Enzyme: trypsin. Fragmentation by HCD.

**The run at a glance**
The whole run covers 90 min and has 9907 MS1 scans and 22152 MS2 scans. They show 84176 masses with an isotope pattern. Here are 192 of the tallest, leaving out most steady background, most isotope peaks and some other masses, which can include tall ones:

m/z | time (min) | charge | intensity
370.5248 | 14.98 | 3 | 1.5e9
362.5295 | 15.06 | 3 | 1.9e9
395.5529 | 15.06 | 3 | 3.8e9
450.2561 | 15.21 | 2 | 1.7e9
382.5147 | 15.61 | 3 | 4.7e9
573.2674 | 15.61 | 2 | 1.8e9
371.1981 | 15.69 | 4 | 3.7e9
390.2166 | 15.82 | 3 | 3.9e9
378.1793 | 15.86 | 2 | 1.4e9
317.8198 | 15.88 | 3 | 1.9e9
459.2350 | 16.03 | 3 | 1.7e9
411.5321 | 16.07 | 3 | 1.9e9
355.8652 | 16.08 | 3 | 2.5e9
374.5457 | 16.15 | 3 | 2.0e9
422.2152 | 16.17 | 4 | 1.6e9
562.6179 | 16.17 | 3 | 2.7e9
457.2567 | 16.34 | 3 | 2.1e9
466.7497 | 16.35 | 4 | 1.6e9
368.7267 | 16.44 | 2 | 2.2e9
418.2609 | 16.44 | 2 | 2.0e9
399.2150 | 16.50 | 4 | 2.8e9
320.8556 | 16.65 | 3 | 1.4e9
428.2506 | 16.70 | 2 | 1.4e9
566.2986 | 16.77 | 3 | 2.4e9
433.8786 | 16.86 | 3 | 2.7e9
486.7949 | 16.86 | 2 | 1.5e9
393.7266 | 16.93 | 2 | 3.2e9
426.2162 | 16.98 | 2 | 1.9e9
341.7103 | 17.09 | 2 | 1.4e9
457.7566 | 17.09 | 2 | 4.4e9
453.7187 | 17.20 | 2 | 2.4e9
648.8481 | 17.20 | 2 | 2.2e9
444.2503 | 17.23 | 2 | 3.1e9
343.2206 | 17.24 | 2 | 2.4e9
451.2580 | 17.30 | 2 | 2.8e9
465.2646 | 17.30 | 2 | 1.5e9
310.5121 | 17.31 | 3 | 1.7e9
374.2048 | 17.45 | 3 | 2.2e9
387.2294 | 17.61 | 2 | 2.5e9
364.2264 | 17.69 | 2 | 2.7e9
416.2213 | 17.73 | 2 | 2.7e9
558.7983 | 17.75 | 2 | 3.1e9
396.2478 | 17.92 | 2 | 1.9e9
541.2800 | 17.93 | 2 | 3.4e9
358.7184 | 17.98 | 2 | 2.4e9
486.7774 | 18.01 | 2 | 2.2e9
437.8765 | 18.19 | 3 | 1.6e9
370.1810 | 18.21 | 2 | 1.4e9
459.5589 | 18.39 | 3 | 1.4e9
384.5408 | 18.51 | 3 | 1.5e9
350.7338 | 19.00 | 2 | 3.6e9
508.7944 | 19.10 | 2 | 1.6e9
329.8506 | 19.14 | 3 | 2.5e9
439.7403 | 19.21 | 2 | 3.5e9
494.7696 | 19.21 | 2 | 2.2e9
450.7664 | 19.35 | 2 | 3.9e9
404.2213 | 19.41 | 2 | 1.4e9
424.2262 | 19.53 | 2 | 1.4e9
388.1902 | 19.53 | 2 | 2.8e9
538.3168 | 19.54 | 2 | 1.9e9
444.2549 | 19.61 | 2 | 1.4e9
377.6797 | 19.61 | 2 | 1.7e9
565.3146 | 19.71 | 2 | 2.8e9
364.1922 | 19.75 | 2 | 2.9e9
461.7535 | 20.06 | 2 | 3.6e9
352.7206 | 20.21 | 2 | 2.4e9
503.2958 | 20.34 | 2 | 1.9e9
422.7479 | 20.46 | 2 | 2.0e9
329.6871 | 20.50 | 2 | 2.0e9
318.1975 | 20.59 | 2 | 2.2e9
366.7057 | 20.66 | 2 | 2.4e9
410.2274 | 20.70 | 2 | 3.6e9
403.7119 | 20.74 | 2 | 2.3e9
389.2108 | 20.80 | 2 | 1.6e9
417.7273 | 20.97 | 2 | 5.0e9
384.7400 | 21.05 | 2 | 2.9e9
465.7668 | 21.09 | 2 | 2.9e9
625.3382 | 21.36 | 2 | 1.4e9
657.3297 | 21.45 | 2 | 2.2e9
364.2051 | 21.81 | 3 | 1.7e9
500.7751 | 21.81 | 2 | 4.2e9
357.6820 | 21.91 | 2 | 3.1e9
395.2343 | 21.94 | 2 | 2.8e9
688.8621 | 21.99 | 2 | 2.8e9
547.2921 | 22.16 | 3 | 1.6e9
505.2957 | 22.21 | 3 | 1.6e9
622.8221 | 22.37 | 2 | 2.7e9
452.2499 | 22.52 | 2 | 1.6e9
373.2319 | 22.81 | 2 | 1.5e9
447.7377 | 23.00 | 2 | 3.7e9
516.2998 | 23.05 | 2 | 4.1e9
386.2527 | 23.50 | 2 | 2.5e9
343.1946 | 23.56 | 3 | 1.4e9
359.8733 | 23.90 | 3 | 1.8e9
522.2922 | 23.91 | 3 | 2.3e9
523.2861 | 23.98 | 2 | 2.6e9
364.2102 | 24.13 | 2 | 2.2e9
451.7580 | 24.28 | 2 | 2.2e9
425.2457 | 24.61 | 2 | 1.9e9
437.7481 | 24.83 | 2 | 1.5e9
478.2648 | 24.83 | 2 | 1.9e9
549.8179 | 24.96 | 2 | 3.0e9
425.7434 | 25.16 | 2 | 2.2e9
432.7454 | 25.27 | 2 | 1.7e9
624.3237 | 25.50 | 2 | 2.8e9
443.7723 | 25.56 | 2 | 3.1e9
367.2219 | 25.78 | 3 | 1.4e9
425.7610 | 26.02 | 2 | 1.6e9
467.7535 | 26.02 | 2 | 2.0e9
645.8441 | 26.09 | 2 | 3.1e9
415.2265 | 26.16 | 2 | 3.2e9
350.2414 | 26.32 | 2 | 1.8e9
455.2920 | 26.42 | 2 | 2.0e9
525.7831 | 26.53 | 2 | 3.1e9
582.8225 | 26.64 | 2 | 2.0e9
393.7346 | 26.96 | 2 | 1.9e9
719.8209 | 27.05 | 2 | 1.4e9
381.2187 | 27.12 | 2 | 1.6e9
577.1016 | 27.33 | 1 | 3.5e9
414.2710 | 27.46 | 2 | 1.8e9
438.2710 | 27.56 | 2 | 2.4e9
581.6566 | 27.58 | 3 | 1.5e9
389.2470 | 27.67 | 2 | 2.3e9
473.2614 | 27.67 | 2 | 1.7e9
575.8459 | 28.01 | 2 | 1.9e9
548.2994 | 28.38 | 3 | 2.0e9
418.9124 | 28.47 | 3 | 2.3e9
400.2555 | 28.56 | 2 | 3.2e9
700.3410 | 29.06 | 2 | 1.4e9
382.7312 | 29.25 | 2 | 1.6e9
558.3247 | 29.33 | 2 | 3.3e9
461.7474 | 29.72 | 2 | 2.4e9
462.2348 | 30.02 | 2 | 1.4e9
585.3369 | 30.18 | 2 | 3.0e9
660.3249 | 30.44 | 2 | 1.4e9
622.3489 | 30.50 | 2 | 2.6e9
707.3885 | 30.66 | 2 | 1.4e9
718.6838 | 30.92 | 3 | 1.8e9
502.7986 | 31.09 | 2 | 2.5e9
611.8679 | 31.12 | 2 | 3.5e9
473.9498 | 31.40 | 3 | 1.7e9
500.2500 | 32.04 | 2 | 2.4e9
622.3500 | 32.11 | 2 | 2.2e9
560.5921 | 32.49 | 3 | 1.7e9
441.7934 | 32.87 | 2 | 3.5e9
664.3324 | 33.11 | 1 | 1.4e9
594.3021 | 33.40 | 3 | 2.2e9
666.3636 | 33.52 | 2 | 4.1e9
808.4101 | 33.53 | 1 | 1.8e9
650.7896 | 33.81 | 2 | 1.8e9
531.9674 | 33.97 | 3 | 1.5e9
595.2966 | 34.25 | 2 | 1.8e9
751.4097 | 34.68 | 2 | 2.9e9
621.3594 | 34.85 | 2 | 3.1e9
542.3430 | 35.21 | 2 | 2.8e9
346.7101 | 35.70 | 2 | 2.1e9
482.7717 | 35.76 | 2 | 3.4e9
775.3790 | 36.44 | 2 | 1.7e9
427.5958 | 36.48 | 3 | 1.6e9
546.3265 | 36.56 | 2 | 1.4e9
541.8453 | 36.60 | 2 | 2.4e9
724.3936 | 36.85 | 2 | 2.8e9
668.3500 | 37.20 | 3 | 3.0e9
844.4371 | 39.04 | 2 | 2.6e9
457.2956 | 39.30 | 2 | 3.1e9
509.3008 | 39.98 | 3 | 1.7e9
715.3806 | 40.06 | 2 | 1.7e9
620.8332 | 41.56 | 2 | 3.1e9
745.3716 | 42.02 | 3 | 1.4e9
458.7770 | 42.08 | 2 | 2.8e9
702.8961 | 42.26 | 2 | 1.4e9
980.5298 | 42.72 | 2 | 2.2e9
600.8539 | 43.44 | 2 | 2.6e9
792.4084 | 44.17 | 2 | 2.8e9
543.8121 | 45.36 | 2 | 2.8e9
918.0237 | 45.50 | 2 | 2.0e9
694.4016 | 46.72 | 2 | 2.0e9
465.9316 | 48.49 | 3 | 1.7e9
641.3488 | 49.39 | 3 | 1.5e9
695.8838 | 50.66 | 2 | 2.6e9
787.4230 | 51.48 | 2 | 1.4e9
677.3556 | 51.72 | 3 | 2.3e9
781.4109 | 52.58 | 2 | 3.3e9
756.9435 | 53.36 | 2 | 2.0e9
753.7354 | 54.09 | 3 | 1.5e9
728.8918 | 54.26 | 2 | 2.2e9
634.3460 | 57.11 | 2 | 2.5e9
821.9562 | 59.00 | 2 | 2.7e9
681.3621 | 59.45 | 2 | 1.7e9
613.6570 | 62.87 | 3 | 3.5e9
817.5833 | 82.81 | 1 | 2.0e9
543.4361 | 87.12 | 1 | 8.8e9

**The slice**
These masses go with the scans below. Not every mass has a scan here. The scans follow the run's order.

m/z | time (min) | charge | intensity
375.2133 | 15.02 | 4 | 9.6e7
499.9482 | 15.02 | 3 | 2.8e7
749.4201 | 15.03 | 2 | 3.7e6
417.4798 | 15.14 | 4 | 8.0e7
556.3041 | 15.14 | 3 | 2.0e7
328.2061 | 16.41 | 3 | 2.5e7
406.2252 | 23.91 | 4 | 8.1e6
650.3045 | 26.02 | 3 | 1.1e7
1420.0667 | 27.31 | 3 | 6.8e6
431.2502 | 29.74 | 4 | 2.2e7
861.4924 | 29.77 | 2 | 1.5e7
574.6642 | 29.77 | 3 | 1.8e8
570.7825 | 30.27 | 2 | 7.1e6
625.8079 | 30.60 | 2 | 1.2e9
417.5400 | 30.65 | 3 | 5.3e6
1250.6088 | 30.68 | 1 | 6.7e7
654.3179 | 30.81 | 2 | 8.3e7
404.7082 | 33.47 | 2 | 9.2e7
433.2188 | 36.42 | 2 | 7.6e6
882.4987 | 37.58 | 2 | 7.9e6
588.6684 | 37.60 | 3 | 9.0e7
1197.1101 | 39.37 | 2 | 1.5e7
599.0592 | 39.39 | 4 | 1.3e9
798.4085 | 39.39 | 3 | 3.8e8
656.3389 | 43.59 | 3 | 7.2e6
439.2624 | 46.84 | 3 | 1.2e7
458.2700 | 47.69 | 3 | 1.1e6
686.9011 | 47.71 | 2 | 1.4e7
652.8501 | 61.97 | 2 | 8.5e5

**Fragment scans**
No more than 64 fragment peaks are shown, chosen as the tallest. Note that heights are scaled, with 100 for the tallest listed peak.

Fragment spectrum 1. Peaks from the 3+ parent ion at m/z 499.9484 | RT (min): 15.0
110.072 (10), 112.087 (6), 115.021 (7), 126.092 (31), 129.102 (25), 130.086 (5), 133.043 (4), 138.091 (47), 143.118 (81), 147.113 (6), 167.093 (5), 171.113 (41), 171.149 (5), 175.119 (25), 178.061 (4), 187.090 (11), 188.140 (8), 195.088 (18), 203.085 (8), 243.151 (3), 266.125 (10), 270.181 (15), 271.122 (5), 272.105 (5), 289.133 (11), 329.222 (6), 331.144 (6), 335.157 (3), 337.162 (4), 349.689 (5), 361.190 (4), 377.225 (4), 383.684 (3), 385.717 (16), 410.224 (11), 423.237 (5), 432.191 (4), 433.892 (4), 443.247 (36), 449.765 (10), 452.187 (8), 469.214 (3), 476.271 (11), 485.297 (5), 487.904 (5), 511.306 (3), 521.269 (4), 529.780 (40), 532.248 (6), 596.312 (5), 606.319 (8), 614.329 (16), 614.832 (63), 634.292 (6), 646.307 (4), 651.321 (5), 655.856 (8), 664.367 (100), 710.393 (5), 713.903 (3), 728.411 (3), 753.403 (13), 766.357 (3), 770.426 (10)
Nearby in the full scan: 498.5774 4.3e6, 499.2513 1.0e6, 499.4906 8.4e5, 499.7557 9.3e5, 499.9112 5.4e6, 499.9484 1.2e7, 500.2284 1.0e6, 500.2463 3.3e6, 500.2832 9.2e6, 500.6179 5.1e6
Candidates, best first:
* AVVK[Acetyl]C[Carbamidomethyl]KPTSPGRR [very strong, 98%]
Fragment matches: y11 2+ at 664.367; a2 at 143.118; y10 2+ at 614.832; b2 at 171.113; y9 2+ at 529.780; y11 3+ at 443.247; imm(K(ac)-NH3) at 126.092; y1 at 175.119; y7 2+ at 385.717; b3 at 270.181; y7-NH3 at 753.403; y12 3+ at 476.271; internal-C[Carbamidomethyl]K at 289.133; y10 3+ at 410.224; y8 2+ at 449.765; y7 at 770.426; y10-NH3 2+ at 606.319; y11-NH3 2+ at 655.856; internal-K[Acetyl]C[Carbamidomethyl] at 331.144; imm(R-NH3) at 112.087; y4 at 485.297; internal-PTSPGR at 596.312; y9-NH3 2+ at 521.269; imm(C(cam)) at 133.043; y4 2+ at 243.151; b6 at 728.411; y12 2+ at 713.903

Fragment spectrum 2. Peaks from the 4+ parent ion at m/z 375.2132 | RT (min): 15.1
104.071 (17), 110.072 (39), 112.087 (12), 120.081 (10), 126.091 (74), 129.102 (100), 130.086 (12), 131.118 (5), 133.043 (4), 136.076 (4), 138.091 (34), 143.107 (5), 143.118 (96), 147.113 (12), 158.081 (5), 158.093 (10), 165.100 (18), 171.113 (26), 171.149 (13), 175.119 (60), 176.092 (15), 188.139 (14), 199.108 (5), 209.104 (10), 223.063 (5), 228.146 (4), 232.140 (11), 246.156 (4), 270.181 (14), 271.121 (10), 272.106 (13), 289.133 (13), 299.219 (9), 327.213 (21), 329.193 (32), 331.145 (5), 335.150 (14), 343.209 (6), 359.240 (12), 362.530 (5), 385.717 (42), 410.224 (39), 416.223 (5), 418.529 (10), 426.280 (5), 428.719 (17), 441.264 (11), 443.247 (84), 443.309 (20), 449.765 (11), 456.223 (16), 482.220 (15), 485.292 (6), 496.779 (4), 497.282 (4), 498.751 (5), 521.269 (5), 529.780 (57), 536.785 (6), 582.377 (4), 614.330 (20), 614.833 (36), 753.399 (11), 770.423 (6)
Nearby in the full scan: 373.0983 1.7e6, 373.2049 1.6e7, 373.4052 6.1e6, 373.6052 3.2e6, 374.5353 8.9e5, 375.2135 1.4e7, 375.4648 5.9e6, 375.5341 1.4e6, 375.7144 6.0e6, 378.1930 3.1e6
The same neutral mass as scan 1, at another charge and at about the same time. The peaks in common include that scan's y4, y7, y7 2+, y8 2+, y9 2+, y10 2+, y10 3+ and y11 3+.
Candidates, best first:
* AVVK[Acetyl]C[Carbamidomethyl]KPTSPGRR [strong, 90%]
Fragment matches: a2 at 143.118; y11 3+ at 443.247; imm(K(ac)-NH3) at 126.091; y1 at 175.119; y9 2+ at 529.780; y7 2+ at 385.717; y10 3+ at 410.224; y10 2+ at 614.833; b2 at 171.113; b3 at 270.181; internal-C[Carbamidomethyl]K at 289.133; imm(R-NH3) at 112.087; y3 3+ at 130.086; y7-NH3 at 753.399; y8 2+ at 449.765; y1-NH3 at 158.093; y7 at 770.423; y4 at 485.292; y9-NH3 2+ at 521.269; internal-PT at 199.108; internal-K[Acetyl]C[Carbamidomethyl] at 331.145; imm(C(cam)) at 133.043

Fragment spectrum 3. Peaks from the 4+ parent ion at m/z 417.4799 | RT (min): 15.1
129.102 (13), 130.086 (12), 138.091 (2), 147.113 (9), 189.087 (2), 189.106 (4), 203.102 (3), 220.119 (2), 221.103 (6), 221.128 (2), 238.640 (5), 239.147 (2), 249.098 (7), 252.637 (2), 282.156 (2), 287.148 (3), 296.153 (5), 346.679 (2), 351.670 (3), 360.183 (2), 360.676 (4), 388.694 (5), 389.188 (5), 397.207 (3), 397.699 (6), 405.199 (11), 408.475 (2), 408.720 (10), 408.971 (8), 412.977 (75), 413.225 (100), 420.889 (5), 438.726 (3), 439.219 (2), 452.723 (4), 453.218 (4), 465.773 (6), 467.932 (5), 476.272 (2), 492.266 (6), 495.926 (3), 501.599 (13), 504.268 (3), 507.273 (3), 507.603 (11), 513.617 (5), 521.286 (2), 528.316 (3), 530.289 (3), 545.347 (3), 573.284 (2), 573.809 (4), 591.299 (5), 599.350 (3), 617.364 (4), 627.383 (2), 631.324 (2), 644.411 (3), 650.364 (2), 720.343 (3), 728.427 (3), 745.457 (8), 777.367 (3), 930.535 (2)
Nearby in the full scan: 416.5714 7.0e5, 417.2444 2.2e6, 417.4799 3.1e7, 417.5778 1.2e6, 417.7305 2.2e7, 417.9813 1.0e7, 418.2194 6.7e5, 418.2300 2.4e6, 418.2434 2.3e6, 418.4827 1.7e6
Candidates, best first:
* QHRVSEGQTVRLEK [very strong, 99%]
Fragment matches: precursor-NH3 4+ at 413.225; precursor-H2O 4+ at 412.977; y1-H2O at 129.102; y1-NH3 at 130.086; b3-NH3 at 405.199; b13 3+ at 507.603; y1 at 147.113; y6 at 745.457; b2-NH3 at 249.098; b7 2+ at 397.699; y8 2+ at 465.773; y13 3+ at 513.617; b7-NH3 2+ at 389.188; b5-NH3 at 591.299; b5-NH3 2+ at 296.153; y12 3+ at 467.932; b7-H2O 2+ at 388.694; b8-H2O 2+ at 452.723; b8-NH3 2+ at 453.218; b6-NH3 2+ at 360.676; y10 2+ at 573.809; b4-NH3 at 504.268; y5 at 644.411; y4-NH3 at 528.316; b7-NH3 at 777.367; b6-NH3 at 720.343; b3-NH3 2+ at 203.102; y9 2+ at 530.289; y6-NH3 at 728.427; b4-NH3 2+ at 252.637; y5-NH3 at 627.383; b6-H2O 2+ at 360.183; y8 at 930.535; b11-NH3 2+ at 631.324

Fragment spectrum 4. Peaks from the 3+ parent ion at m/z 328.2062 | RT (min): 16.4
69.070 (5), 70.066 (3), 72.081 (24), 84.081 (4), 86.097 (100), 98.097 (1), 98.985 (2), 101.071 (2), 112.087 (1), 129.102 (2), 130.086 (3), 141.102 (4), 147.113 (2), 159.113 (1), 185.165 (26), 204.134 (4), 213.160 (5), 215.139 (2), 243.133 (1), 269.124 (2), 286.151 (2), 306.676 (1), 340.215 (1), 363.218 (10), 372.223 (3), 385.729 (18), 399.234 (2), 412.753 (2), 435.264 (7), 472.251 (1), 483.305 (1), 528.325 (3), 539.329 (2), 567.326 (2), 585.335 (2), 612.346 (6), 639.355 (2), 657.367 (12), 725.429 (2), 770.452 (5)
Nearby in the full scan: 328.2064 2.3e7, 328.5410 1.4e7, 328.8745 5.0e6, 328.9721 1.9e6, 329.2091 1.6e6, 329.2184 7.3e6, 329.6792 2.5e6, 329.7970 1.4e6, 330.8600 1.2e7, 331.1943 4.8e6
Candidates, best first: no reliable match

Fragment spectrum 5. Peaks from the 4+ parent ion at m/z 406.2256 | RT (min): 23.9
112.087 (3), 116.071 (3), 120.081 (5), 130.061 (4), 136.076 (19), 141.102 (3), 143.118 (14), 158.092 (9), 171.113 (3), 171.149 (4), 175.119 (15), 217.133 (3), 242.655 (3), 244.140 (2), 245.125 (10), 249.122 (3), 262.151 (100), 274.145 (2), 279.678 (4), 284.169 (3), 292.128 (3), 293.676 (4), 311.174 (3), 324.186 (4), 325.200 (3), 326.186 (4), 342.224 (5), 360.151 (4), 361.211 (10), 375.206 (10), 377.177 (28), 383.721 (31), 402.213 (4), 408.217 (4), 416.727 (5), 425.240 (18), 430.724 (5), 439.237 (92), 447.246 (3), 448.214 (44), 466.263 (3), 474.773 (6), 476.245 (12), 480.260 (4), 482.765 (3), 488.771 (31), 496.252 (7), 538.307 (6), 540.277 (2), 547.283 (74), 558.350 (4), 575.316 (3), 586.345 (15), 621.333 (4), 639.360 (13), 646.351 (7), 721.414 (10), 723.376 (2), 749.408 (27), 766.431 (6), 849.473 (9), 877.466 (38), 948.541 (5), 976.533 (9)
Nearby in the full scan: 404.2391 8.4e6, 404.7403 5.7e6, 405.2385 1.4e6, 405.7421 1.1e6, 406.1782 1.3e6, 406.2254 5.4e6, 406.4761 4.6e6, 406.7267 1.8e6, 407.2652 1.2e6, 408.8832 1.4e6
Candidates, best first:
* [Carbamidomethyl]-KRPFYQVVVADSR [weak, 60%]
* K[Carbamidomethyl]RPFYQVVVADSR [very weak, 10%]
Fragment matches (best match): y2 at 262.151; b6 2+ at 439.237; y5 at 547.283; y4 at 448.214; b6 at 877.466; b7 2+ at 488.771; y3 at 377.177; b5 at 749.408; imm(Y) at 136.076; y1 at 175.119; b4 at 586.345; internal-VA-CO at 143.118; b5 2+ at 375.206; a5 at 721.414; y2-NH3 at 245.125; b7 at 976.533; y1-NH3 at 158.092; a6 at 849.473; y6 at 646.351; b8 2+ at 538.307; a7 at 948.541; b6-NH3 2+ at 430.724; b2 at 342.224; imm(F) at 120.081; b7 3+ at 326.186; a4 at 558.350; b4 2+ at 293.676; y3-NH3 at 360.151; b7-NH3 2+ at 480.260; internal-VA at 171.113; b2-NH3 at 325.200; internal-YQ at 292.128; imm(R-NH3) at 112.087; y2-H2O at 244.140; y5 2+ at 274.145

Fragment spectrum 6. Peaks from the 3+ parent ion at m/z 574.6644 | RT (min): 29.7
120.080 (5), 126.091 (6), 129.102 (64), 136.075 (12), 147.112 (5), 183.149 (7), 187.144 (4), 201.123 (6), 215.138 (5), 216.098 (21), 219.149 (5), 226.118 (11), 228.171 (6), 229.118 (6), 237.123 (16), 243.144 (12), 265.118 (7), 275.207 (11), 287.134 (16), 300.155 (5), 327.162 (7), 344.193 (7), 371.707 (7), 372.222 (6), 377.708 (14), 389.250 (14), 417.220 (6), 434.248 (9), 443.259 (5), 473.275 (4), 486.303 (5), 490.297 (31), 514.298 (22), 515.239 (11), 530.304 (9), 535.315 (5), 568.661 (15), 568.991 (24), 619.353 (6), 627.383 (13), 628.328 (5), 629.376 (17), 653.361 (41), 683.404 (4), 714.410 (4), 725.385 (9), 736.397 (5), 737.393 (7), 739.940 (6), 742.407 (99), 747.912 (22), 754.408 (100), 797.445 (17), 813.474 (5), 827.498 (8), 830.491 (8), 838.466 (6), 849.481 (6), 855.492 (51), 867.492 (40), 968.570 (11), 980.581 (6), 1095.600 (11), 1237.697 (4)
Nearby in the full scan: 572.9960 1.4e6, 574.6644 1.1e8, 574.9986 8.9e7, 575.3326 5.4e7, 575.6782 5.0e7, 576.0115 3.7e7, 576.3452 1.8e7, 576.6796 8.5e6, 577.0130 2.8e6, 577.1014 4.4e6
Candidates, best first:
* KVSQALDILTYTNKK [very strong, 99%]
Fragment matches: y6 at 754.408; b7 at 742.407; y1-H2O at 129.102; b8 at 855.492; y5 at 653.361; y7 at 867.492; y4 at 490.297; precursor-NH3 3+ at 568.991; y13 2+ at 747.912; b5 at 514.298; internal-SQ at 216.098; y14 2+ at 797.445; internal-TY-CO at 237.123; internal-SQA at 287.134; precursor-H2O 3+ at 568.661; y3 at 389.250; y6 2+ at 377.708; b6 at 627.383; imm(Y) at 136.075; internal-NK at 243.144; y2 at 275.207; y9 at 1095.600; b9 at 968.570; b7-NH3 at 725.385; y7 2+ at 434.248; a8 at 827.498; internal-TY at 265.118; b7 2+ at 371.707; internal-TNK at 344.193; b8-NH3 at 838.466; b2 at 228.171; internal-LD-CO at 201.123; y7-H2O at 849.481; y3-NH3 at 372.222; internal-LD at 229.118; y8 at 980.581; b10 2+ at 535.315; y6-H2O at 736.397; y1 at 147.112; internal-LT at 215.138; b4 at 443.259; a5 at 486.303; internal-ALD at 300.155; y4-NH3 at 473.275; internal-LT-CO at 187.144; a7 at 714.410

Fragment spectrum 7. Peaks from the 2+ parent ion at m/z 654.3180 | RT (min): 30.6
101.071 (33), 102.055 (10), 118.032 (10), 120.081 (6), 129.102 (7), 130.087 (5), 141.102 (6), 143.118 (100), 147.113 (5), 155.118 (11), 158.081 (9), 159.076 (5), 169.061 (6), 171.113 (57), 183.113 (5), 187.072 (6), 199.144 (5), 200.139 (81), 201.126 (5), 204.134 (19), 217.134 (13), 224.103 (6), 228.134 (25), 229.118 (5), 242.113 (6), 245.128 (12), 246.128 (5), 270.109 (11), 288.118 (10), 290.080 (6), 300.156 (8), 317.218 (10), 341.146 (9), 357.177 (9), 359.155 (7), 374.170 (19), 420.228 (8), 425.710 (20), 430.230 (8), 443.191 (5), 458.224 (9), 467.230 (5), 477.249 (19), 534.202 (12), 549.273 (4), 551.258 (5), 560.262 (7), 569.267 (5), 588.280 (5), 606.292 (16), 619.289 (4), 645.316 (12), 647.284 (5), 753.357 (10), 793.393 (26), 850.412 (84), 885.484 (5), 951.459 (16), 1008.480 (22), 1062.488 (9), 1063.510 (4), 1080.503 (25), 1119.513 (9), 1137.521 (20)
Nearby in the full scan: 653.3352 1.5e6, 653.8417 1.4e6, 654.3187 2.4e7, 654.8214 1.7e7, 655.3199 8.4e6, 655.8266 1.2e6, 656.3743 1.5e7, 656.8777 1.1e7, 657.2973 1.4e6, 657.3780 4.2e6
Candidates, best first:
* AVEGTPFE[Carbamidomethyl]C[Carbamidomethyl]LK [very weak, 30%]
* AVEGTPFEC[Carbamidomethyl]LK[Carbamidomethyl] [very weak, 15%]
Fragment matches (best match): a2 at 143.118; y6 at 850.412; b2 at 171.113; y8 at 1008.480; y6 2+ at 425.710; y9 at 1137.521; y7 at 951.459; y4 at 606.292; internal-PF-CO at 217.134; precursor-H2O 2+ at 645.316; internal-PF at 245.128; internal-EGT-H2O at 270.109; y5 at 753.357; imm(E) at 102.055; internal-EGT at 288.118; b4 at 357.177; b5 at 458.224; y9-H2O at 1119.513; y3 at 420.228; b3 at 300.156; a5 at 430.230; y9-H2O 2+ at 560.262; y1-H2O at 129.102; internal-EG at 187.072; imm(F) at 120.081; internal-EG-H2O at 169.061; y4-H2O at 588.280; internal-VE at 229.118; y7-H2O 2+ at 467.230; y9 2+ at 569.267; y1 at 147.113; internal-GT at 159.076; y1-NH3 at 130.087

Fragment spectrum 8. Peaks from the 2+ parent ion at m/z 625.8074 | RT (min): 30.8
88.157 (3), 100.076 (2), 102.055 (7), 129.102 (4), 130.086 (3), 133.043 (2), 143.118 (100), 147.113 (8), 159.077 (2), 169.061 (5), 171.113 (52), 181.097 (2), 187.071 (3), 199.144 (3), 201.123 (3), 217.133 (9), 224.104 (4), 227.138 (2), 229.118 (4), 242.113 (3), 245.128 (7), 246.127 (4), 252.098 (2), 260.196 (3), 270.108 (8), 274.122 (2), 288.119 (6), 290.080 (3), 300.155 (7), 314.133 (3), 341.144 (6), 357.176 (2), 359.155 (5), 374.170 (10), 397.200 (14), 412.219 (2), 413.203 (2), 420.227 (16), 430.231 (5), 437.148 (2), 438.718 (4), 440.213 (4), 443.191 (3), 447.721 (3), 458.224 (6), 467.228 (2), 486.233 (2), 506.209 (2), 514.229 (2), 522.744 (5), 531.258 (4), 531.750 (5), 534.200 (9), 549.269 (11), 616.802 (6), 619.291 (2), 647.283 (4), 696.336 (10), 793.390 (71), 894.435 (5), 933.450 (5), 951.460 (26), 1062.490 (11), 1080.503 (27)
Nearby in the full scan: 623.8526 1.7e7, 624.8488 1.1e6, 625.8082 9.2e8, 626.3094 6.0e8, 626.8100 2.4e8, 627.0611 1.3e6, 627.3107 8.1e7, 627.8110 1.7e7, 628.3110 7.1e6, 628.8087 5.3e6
Candidates, best first:
* AVEGTPFEC[Carbamidomethyl]LK [very strong, 99%]
Fragment matches: a2 at 143.118; y6 at 793.390; b2 at 171.113; y9 at 1080.503; y8 at 951.460; y3 at 420.227; y6 2+ at 397.200; y9-H2O at 1062.490; y4 at 549.269; internal-PFE at 374.170; y5 at 696.336; internal-PFEC[Carbamidomethyl] at 534.200; internal-PF-CO at 217.133; y1 at 147.113; internal-EGT-H2O at 270.108; internal-PF at 245.128; b3 at 300.155; imm(E) at 102.055; precursor-H2O 2+ at 616.802; internal-EGT at 288.119; b5 at 458.224; y9-H2O 2+ at 531.750; y7 at 894.435; y8-H2O at 933.450; internal-EG-H2O at 169.061; a5 at 430.231; internal-VE at 229.118; internal-PFEC[Carbamidomethyl]L at 647.283; y1-H2O at 129.102; y7-H2O 2+ at 438.718; internal-C[Carbamidomethyl]L-CO at 246.127; b5-H2O at 440.213; y4-H2O at 531.258; y2 at 260.196; internal-EG at 187.071; internal-VE-CO at 201.123; internal-EC[Carbamidomethyl] at 290.080; y7 2+ at 447.721; y1-NH3 at 130.086; internal-FEC[Carbamidomethyl] at 437.148; internal-GT at 159.077; b4 at 357.176; y8-H2O 2+ at 467.228; internal-C[Carbamidomethyl]L at 274.122; imm(C(cam)) at 133.043

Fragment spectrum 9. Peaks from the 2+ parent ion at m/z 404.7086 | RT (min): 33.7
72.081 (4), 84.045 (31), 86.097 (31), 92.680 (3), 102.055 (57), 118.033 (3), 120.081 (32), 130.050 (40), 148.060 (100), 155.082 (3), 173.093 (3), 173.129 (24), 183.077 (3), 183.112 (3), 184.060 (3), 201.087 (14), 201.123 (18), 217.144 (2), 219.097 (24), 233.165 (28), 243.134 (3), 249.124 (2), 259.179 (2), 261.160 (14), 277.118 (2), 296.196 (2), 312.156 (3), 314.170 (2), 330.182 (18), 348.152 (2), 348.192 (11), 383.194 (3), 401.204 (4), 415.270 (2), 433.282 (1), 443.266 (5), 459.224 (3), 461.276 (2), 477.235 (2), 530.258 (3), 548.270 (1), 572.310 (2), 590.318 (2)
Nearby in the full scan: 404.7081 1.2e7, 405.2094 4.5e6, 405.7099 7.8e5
Candidates, best first:
* FISIEAE [strong, 95%]
Fragment matches: y1 at 148.060; imm(E) at 102.055; y1-H2O at 130.050; imm(F) at 120.081; imm(L/I) at 86.097; imm(E-H2O) at 84.045; a2 at 233.165; y2 at 219.097; internal-IS-CO at 173.129; b3-H2O at 330.182; internal-IS at 201.123; y2-H2O at 201.087; b2 at 261.160; b3 at 348.192; b4-H2O at 443.266; internal-SIEA at 401.204; internal-IE at 243.134; internal-IS-H2O at 183.112; b5 at 590.318; internal-IEA at 314.170; b5-H2O at 572.310; b4 at 461.276; a4 at 433.282

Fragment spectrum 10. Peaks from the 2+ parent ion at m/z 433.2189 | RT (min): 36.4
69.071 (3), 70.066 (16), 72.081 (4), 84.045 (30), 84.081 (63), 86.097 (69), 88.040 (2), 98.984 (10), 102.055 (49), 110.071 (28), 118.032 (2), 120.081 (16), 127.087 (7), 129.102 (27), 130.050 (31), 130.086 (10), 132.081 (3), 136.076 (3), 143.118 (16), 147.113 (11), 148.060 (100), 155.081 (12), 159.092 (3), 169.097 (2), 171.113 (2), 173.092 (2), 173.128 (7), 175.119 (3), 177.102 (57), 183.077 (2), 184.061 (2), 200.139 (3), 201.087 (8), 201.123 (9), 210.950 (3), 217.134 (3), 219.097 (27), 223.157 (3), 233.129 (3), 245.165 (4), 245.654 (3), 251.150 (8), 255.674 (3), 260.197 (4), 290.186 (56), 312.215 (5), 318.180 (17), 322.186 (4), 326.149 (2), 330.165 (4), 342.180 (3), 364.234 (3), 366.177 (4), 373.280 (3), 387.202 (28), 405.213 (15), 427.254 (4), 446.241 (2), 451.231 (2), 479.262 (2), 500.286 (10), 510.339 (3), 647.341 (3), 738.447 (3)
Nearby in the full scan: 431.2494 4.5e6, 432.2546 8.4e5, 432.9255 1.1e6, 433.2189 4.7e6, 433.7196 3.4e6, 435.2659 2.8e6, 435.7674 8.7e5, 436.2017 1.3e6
Candidates, best first: not identified

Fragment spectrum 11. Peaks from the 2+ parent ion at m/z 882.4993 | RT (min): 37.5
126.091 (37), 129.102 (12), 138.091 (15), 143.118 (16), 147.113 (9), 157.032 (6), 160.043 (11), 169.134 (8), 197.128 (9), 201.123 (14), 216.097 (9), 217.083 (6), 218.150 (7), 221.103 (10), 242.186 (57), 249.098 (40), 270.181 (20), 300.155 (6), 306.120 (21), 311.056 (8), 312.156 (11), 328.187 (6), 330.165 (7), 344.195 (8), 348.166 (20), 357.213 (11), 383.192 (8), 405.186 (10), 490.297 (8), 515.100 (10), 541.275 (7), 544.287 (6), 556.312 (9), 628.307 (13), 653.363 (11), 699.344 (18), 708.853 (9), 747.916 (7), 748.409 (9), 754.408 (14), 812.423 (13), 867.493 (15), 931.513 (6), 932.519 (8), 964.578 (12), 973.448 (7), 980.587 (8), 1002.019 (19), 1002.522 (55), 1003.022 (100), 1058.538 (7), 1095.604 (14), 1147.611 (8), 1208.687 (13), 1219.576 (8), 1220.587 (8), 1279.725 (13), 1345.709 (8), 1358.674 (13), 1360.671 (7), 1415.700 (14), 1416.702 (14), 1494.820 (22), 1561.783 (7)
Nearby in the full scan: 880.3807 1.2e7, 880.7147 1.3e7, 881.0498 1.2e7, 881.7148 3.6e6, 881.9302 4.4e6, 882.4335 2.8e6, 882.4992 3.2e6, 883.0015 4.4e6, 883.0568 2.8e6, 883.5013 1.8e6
Compared with scan 6, this peptide measures about 42.01 Da heavier. The peaks in common include that scan's y1, y4, y5, y6, y7, y8, y9 and y13 2+. Shifted by that mass: that scan's b2 to 270.181, b5 to 556.312.
Candidates, best first:
* K[Acetyl]VSQALDILTYTNKK [strong, 90%]
Fragment matches: a2 at 242.186; imm(K(ac)-NH3) at 126.091; y13 at 1494.820; b2 at 270.181; a1 at 143.118; y7 at 867.493; y9 at 1095.604; y6 at 754.408; y11 at 1279.725; y10 at 1208.687; y1-H2O at 129.102; b3 at 357.213; y5 at 653.363; y1 at 147.113; b5 at 556.312; internal-TNK at 344.195; y4 at 490.297; y8 at 980.587; y13 2+ at 747.916; internal-ALD at 300.155

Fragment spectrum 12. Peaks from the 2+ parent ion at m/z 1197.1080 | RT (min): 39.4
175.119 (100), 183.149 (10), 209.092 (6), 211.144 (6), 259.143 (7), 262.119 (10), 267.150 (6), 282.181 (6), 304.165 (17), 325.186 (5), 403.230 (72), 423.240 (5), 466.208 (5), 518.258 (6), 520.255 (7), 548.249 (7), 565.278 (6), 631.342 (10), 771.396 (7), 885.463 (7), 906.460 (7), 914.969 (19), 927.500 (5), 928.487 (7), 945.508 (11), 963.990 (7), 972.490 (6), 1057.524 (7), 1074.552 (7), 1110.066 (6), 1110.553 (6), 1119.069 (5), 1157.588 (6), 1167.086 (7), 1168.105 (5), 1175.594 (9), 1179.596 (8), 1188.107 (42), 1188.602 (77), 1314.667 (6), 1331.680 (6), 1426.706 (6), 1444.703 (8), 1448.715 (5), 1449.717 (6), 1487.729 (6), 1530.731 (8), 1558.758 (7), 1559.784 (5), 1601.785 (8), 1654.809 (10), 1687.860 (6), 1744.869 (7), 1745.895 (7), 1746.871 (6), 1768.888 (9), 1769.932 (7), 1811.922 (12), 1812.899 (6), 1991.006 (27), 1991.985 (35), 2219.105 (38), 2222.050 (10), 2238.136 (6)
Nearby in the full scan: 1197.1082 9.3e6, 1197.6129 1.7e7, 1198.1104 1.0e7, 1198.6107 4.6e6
Candidates, best first:
* VGFFNPIASEKEEGTRLDLDR [very strong, 99%]
Fragment matches: y1 at 175.119; precursor-NH3 2+ at 1188.602; y3 at 403.230; precursor-H2O 2+ at 1188.107; b20 at 2219.105; b18 at 1991.006; y16 2+ at 914.969; b3 at 304.165; y16-NH3 at 1811.922; y8 at 945.508; internal-FN at 262.119; internal-PI-CO at 183.149; y5 at 631.342; y14-NH3 at 1601.785; y13-NH3 at 1530.731; b5-NH3 at 548.249; b16-H2O at 1744.869; y16-NH3 2+ at 906.460; y9 at 1074.552; y9-NH3 at 1057.524; y8-NH3 at 928.487; internal-PIA at 282.181; y11 at 1331.680; y19-NH3 2+ at 1110.553; b20 2+ at 1110.066; y4 at 518.258; y11-NH3 at 1314.667; b13 13C at 1449.717; b5 at 565.278; b14-H2O at 1487.729; internal-PI at 211.144; internal-NPI at 325.186; b13 at 1448.715; internal-GFFN at 466.208; y8-H2O at 927.500; y19 2+ at 1119.069

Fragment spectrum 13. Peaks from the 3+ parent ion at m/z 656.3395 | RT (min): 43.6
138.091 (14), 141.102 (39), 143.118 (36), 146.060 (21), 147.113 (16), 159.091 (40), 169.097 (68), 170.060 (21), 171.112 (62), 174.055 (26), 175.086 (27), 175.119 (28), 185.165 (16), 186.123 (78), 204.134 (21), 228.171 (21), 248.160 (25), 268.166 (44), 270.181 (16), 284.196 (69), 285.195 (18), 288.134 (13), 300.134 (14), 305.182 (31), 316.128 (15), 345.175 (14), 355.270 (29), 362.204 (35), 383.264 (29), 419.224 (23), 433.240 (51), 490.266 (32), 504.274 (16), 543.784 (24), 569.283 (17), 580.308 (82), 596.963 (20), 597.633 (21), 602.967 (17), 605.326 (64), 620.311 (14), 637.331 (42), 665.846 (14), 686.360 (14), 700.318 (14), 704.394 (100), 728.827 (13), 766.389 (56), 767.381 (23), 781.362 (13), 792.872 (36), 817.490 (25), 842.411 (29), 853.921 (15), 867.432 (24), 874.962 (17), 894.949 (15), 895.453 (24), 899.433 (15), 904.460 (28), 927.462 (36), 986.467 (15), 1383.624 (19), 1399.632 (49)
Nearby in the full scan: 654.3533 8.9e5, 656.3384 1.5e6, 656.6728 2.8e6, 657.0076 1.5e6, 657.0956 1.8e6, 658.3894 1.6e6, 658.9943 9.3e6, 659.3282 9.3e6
Candidates, best first:
* IGLVSISDRASSGIYEDK[Carbamidomethyl] [very weak, 20%]
* VALVLDASGSMNSQYAKGR [very weak, 10%]
* IGLVSISDRASSGIYE[Carbamidomethyl]DK [very weak, 10%]
* IGLVSISDRASSGIYED[Carbamidomethyl]K [very weak, 10%]
Fragment matches (best match): y1-H2O at 186.123; b3 at 284.196; b2 at 171.112; y14 2+ at 792.872; y17 2+ at 927.462; a2 at 143.118; a4 at 355.270; y15 2+ at 842.411; b4 at 383.264; y1 at 204.134

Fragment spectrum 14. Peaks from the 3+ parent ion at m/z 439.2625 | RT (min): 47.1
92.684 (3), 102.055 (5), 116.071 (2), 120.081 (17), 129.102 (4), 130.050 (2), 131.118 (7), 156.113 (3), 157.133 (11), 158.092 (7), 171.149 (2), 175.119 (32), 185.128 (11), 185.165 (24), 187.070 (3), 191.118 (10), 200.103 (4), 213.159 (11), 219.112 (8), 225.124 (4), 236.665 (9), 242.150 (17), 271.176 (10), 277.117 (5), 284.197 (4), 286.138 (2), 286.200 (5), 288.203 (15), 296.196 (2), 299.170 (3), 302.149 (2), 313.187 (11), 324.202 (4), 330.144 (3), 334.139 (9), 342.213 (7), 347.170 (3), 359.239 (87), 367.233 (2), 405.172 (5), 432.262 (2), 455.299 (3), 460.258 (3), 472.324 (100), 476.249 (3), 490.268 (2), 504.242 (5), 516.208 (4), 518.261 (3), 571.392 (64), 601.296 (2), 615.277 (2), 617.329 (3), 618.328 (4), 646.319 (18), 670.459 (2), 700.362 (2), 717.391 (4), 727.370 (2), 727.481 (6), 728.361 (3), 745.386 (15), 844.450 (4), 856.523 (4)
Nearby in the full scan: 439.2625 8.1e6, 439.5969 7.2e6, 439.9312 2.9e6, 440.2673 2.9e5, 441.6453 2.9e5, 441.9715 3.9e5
Candidates, best first:
* LQAFEGVVIAIR [very strong, 99%]
Fragment matches: y4 at 472.324; y3 at 359.239; y5 at 571.392; y1 at 175.119; internal-VI-CO at 185.165; b6 at 646.319; b2 at 242.150; imm(F) at 120.081; b7 at 745.386; y2 at 288.203; internal-VI at 213.159; internal-IA-CO at 157.133; internal-IA at 185.128; b3 at 313.187; internal-AF-CO at 191.118; y2-NH3 at 271.176; internal-FEG at 334.139; y4 2+ at 236.665; internal-AF at 219.112; y1-NH3 at 158.092; y3-NH3 at 342.213; y7 at 727.481; internal-FE at 277.117; y5 2+ at 286.200; imm(E) at 102.055; b2-NH3 at 225.124; internal-VIA at 284.197; a7 at 717.391; internal-QA at 200.103; b8 at 844.450; y8 at 856.523; y4-NH3 at 455.299; b4 at 460.258; b7-NH3 at 728.361; internal-EG at 187.070; internal-QAF at 347.170; y6 at 670.459; internal-EGV at 286.138; a4 at 432.262; b7-H2O at 727.370

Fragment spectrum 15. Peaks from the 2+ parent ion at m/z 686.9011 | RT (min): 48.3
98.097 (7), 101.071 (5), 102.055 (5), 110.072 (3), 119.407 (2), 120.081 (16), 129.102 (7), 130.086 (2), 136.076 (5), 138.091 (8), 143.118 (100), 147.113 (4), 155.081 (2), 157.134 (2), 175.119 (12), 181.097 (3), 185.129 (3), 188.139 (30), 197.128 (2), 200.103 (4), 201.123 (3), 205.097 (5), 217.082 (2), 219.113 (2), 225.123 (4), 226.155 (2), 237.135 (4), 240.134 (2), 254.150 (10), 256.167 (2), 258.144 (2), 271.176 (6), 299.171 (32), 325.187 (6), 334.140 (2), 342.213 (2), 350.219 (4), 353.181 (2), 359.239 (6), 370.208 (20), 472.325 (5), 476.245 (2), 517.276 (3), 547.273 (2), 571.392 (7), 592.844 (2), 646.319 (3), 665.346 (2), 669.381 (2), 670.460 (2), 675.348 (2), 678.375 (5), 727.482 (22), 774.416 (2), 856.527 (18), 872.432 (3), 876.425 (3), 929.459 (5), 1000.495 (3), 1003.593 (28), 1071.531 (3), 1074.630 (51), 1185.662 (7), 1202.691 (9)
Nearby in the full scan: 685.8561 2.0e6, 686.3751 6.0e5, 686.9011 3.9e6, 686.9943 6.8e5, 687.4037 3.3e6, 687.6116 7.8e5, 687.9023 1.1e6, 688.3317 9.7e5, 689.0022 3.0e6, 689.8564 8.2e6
Relative to scan 14, the neutral mass is about 57.02 Da heavier. The peaks in common include that scan's y1, y3, y4, y5, y6, y7 and y8. Moved by the same mass: scan 14's b2 to 299.171, b3 to 370.208, b4 to 517.276.
Candidates, best first:
* [Carbamidomethyl]-LQAFEGVVIAIR [strong, 85%]
Fragment matches: a1 at 143.118; y10 at 1074.630; b2 at 299.171; y9 at 1003.593; y7 at 727.482; b3 at 370.208; y8 at 856.527; imm(F) at 120.081; y1 at 175.119; y11 at 1202.691; y5 at 571.392; y11-NH3 at 1185.662; y3 at 359.239; a2 at 271.176; y4 at 472.325; imm(Q) at 101.071; imm(E) at 102.055; internal-QA at 200.103; b4 at 517.276; internal-IA at 185.129; b5 at 646.319; internal-IA-CO at 157.134; internal-GVV at 256.167; y11-H2O 2+ at 592.844; y6 at 670.460; a3 at 342.213; internal-FEG at 334.140; internal-AF at 219.113; b3-NH3 at 353.181

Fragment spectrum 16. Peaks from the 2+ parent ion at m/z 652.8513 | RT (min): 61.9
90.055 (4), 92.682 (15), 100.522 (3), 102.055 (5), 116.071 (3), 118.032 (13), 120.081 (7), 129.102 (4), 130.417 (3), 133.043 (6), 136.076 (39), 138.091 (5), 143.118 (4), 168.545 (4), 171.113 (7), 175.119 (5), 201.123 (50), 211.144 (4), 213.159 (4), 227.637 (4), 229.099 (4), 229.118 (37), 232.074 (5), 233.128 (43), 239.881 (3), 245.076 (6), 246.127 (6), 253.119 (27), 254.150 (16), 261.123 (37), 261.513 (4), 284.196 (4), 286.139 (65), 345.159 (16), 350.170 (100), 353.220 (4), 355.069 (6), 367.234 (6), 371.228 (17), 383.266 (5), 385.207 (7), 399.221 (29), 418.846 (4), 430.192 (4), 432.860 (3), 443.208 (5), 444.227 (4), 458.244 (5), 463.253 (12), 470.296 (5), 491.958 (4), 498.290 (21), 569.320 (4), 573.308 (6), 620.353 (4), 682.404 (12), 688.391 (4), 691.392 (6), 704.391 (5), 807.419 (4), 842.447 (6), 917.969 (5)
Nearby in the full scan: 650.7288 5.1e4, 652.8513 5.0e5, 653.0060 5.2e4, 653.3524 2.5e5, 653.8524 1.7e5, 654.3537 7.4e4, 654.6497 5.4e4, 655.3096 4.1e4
Candidates, best first:
* DLGLVIAC[Carbamidomethyl]LPYA [very strong, 99%]
Fragment matches: y3 at 350.170; b3 at 286.139; a2 at 201.123; internal-PY-CO at 233.128; imm(Y) at 136.076; internal-PY at 261.123; b2 at 229.118; b4 at 399.221; y2 at 253.119; b5 at 498.290; a4 at 371.228; internal-IAC[Carbamidomethyl] at 345.159; y4 at 463.253; b7 at 682.404; internal-LG at 171.113; imm(C(cam)) at 133.043; b8 at 842.447; a5 at 470.296; internal-LGLV at 383.266; internal-AC[Carbamidomethyl] at 232.074; internal-IAC[Carbamidomethyl]L at 458.244; internal-VIAC[Carbamidomethyl] at 444.227; internal-LP at 211.144; y7 at 807.419; internal-LGL at 284.196; internal-LV at 213.159; y1 at 90.055; internal-LG-CO at 143.118

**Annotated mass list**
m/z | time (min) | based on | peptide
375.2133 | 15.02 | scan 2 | AVVK[Acetyl]C[Carbamidomethyl]KPTSPGRR
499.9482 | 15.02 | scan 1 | AVVK[Acetyl]C[Carbamidomethyl]KPTSPGRR
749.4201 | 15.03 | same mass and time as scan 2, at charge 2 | AVVK[Acetyl]C[Carbamidomethyl]KPTSPGRR
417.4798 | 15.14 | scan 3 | QHRVSEGQTVRLEK
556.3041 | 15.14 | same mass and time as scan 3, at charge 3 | QHRVSEGQTVRLEK
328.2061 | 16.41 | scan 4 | unknown
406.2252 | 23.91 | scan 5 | [Carbamidomethyl]-KRPFYQVVVADSR (uncertain)
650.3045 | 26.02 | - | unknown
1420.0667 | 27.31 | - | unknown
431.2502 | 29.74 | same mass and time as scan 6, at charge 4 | KVSQALDILTYTNKK
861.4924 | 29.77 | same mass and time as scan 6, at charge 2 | KVSQALDILTYTNKK
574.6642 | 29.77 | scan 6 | KVSQALDILTYTNKK
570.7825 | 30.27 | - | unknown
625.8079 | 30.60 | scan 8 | AVEGTPFEC[Carbamidomethyl]LK
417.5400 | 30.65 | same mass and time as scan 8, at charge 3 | AVEGTPFEC[Carbamidomethyl]LK
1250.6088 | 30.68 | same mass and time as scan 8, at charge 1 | AVEGTPFEC[Carbamidomethyl]LK
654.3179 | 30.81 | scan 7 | AVEGTPFE[Carbamidomethyl]C[Carbamidomethyl]LK (only a guess)
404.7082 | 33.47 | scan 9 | FISIEAE
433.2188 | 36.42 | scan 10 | unknown
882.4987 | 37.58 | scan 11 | K[Acetyl]VSQALDILTYTNKK
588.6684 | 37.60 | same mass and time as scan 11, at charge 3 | K[Acetyl]VSQALDILTYTNKK
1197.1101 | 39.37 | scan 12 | VGFFNPIASEKEEGTRLDLDR
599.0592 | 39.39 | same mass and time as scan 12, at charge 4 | VGFFNPIASEKEEGTRLDLDR
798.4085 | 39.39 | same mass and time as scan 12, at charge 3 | VGFFNPIASEKEEGTRLDLDR
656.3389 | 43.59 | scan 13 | IGLVSISDRASSGIYEDK[Carbamidomethyl] (only a guess)
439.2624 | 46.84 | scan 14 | LQAFEGVVIAIR
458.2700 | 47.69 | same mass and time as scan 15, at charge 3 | [Carbamidomethyl]-LQAFEGVVIAIR
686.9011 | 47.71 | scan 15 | [Carbamidomethyl]-LQAFEGVVIAIR
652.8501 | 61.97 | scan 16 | DLGLVIAC[Carbamidomethyl]LPYA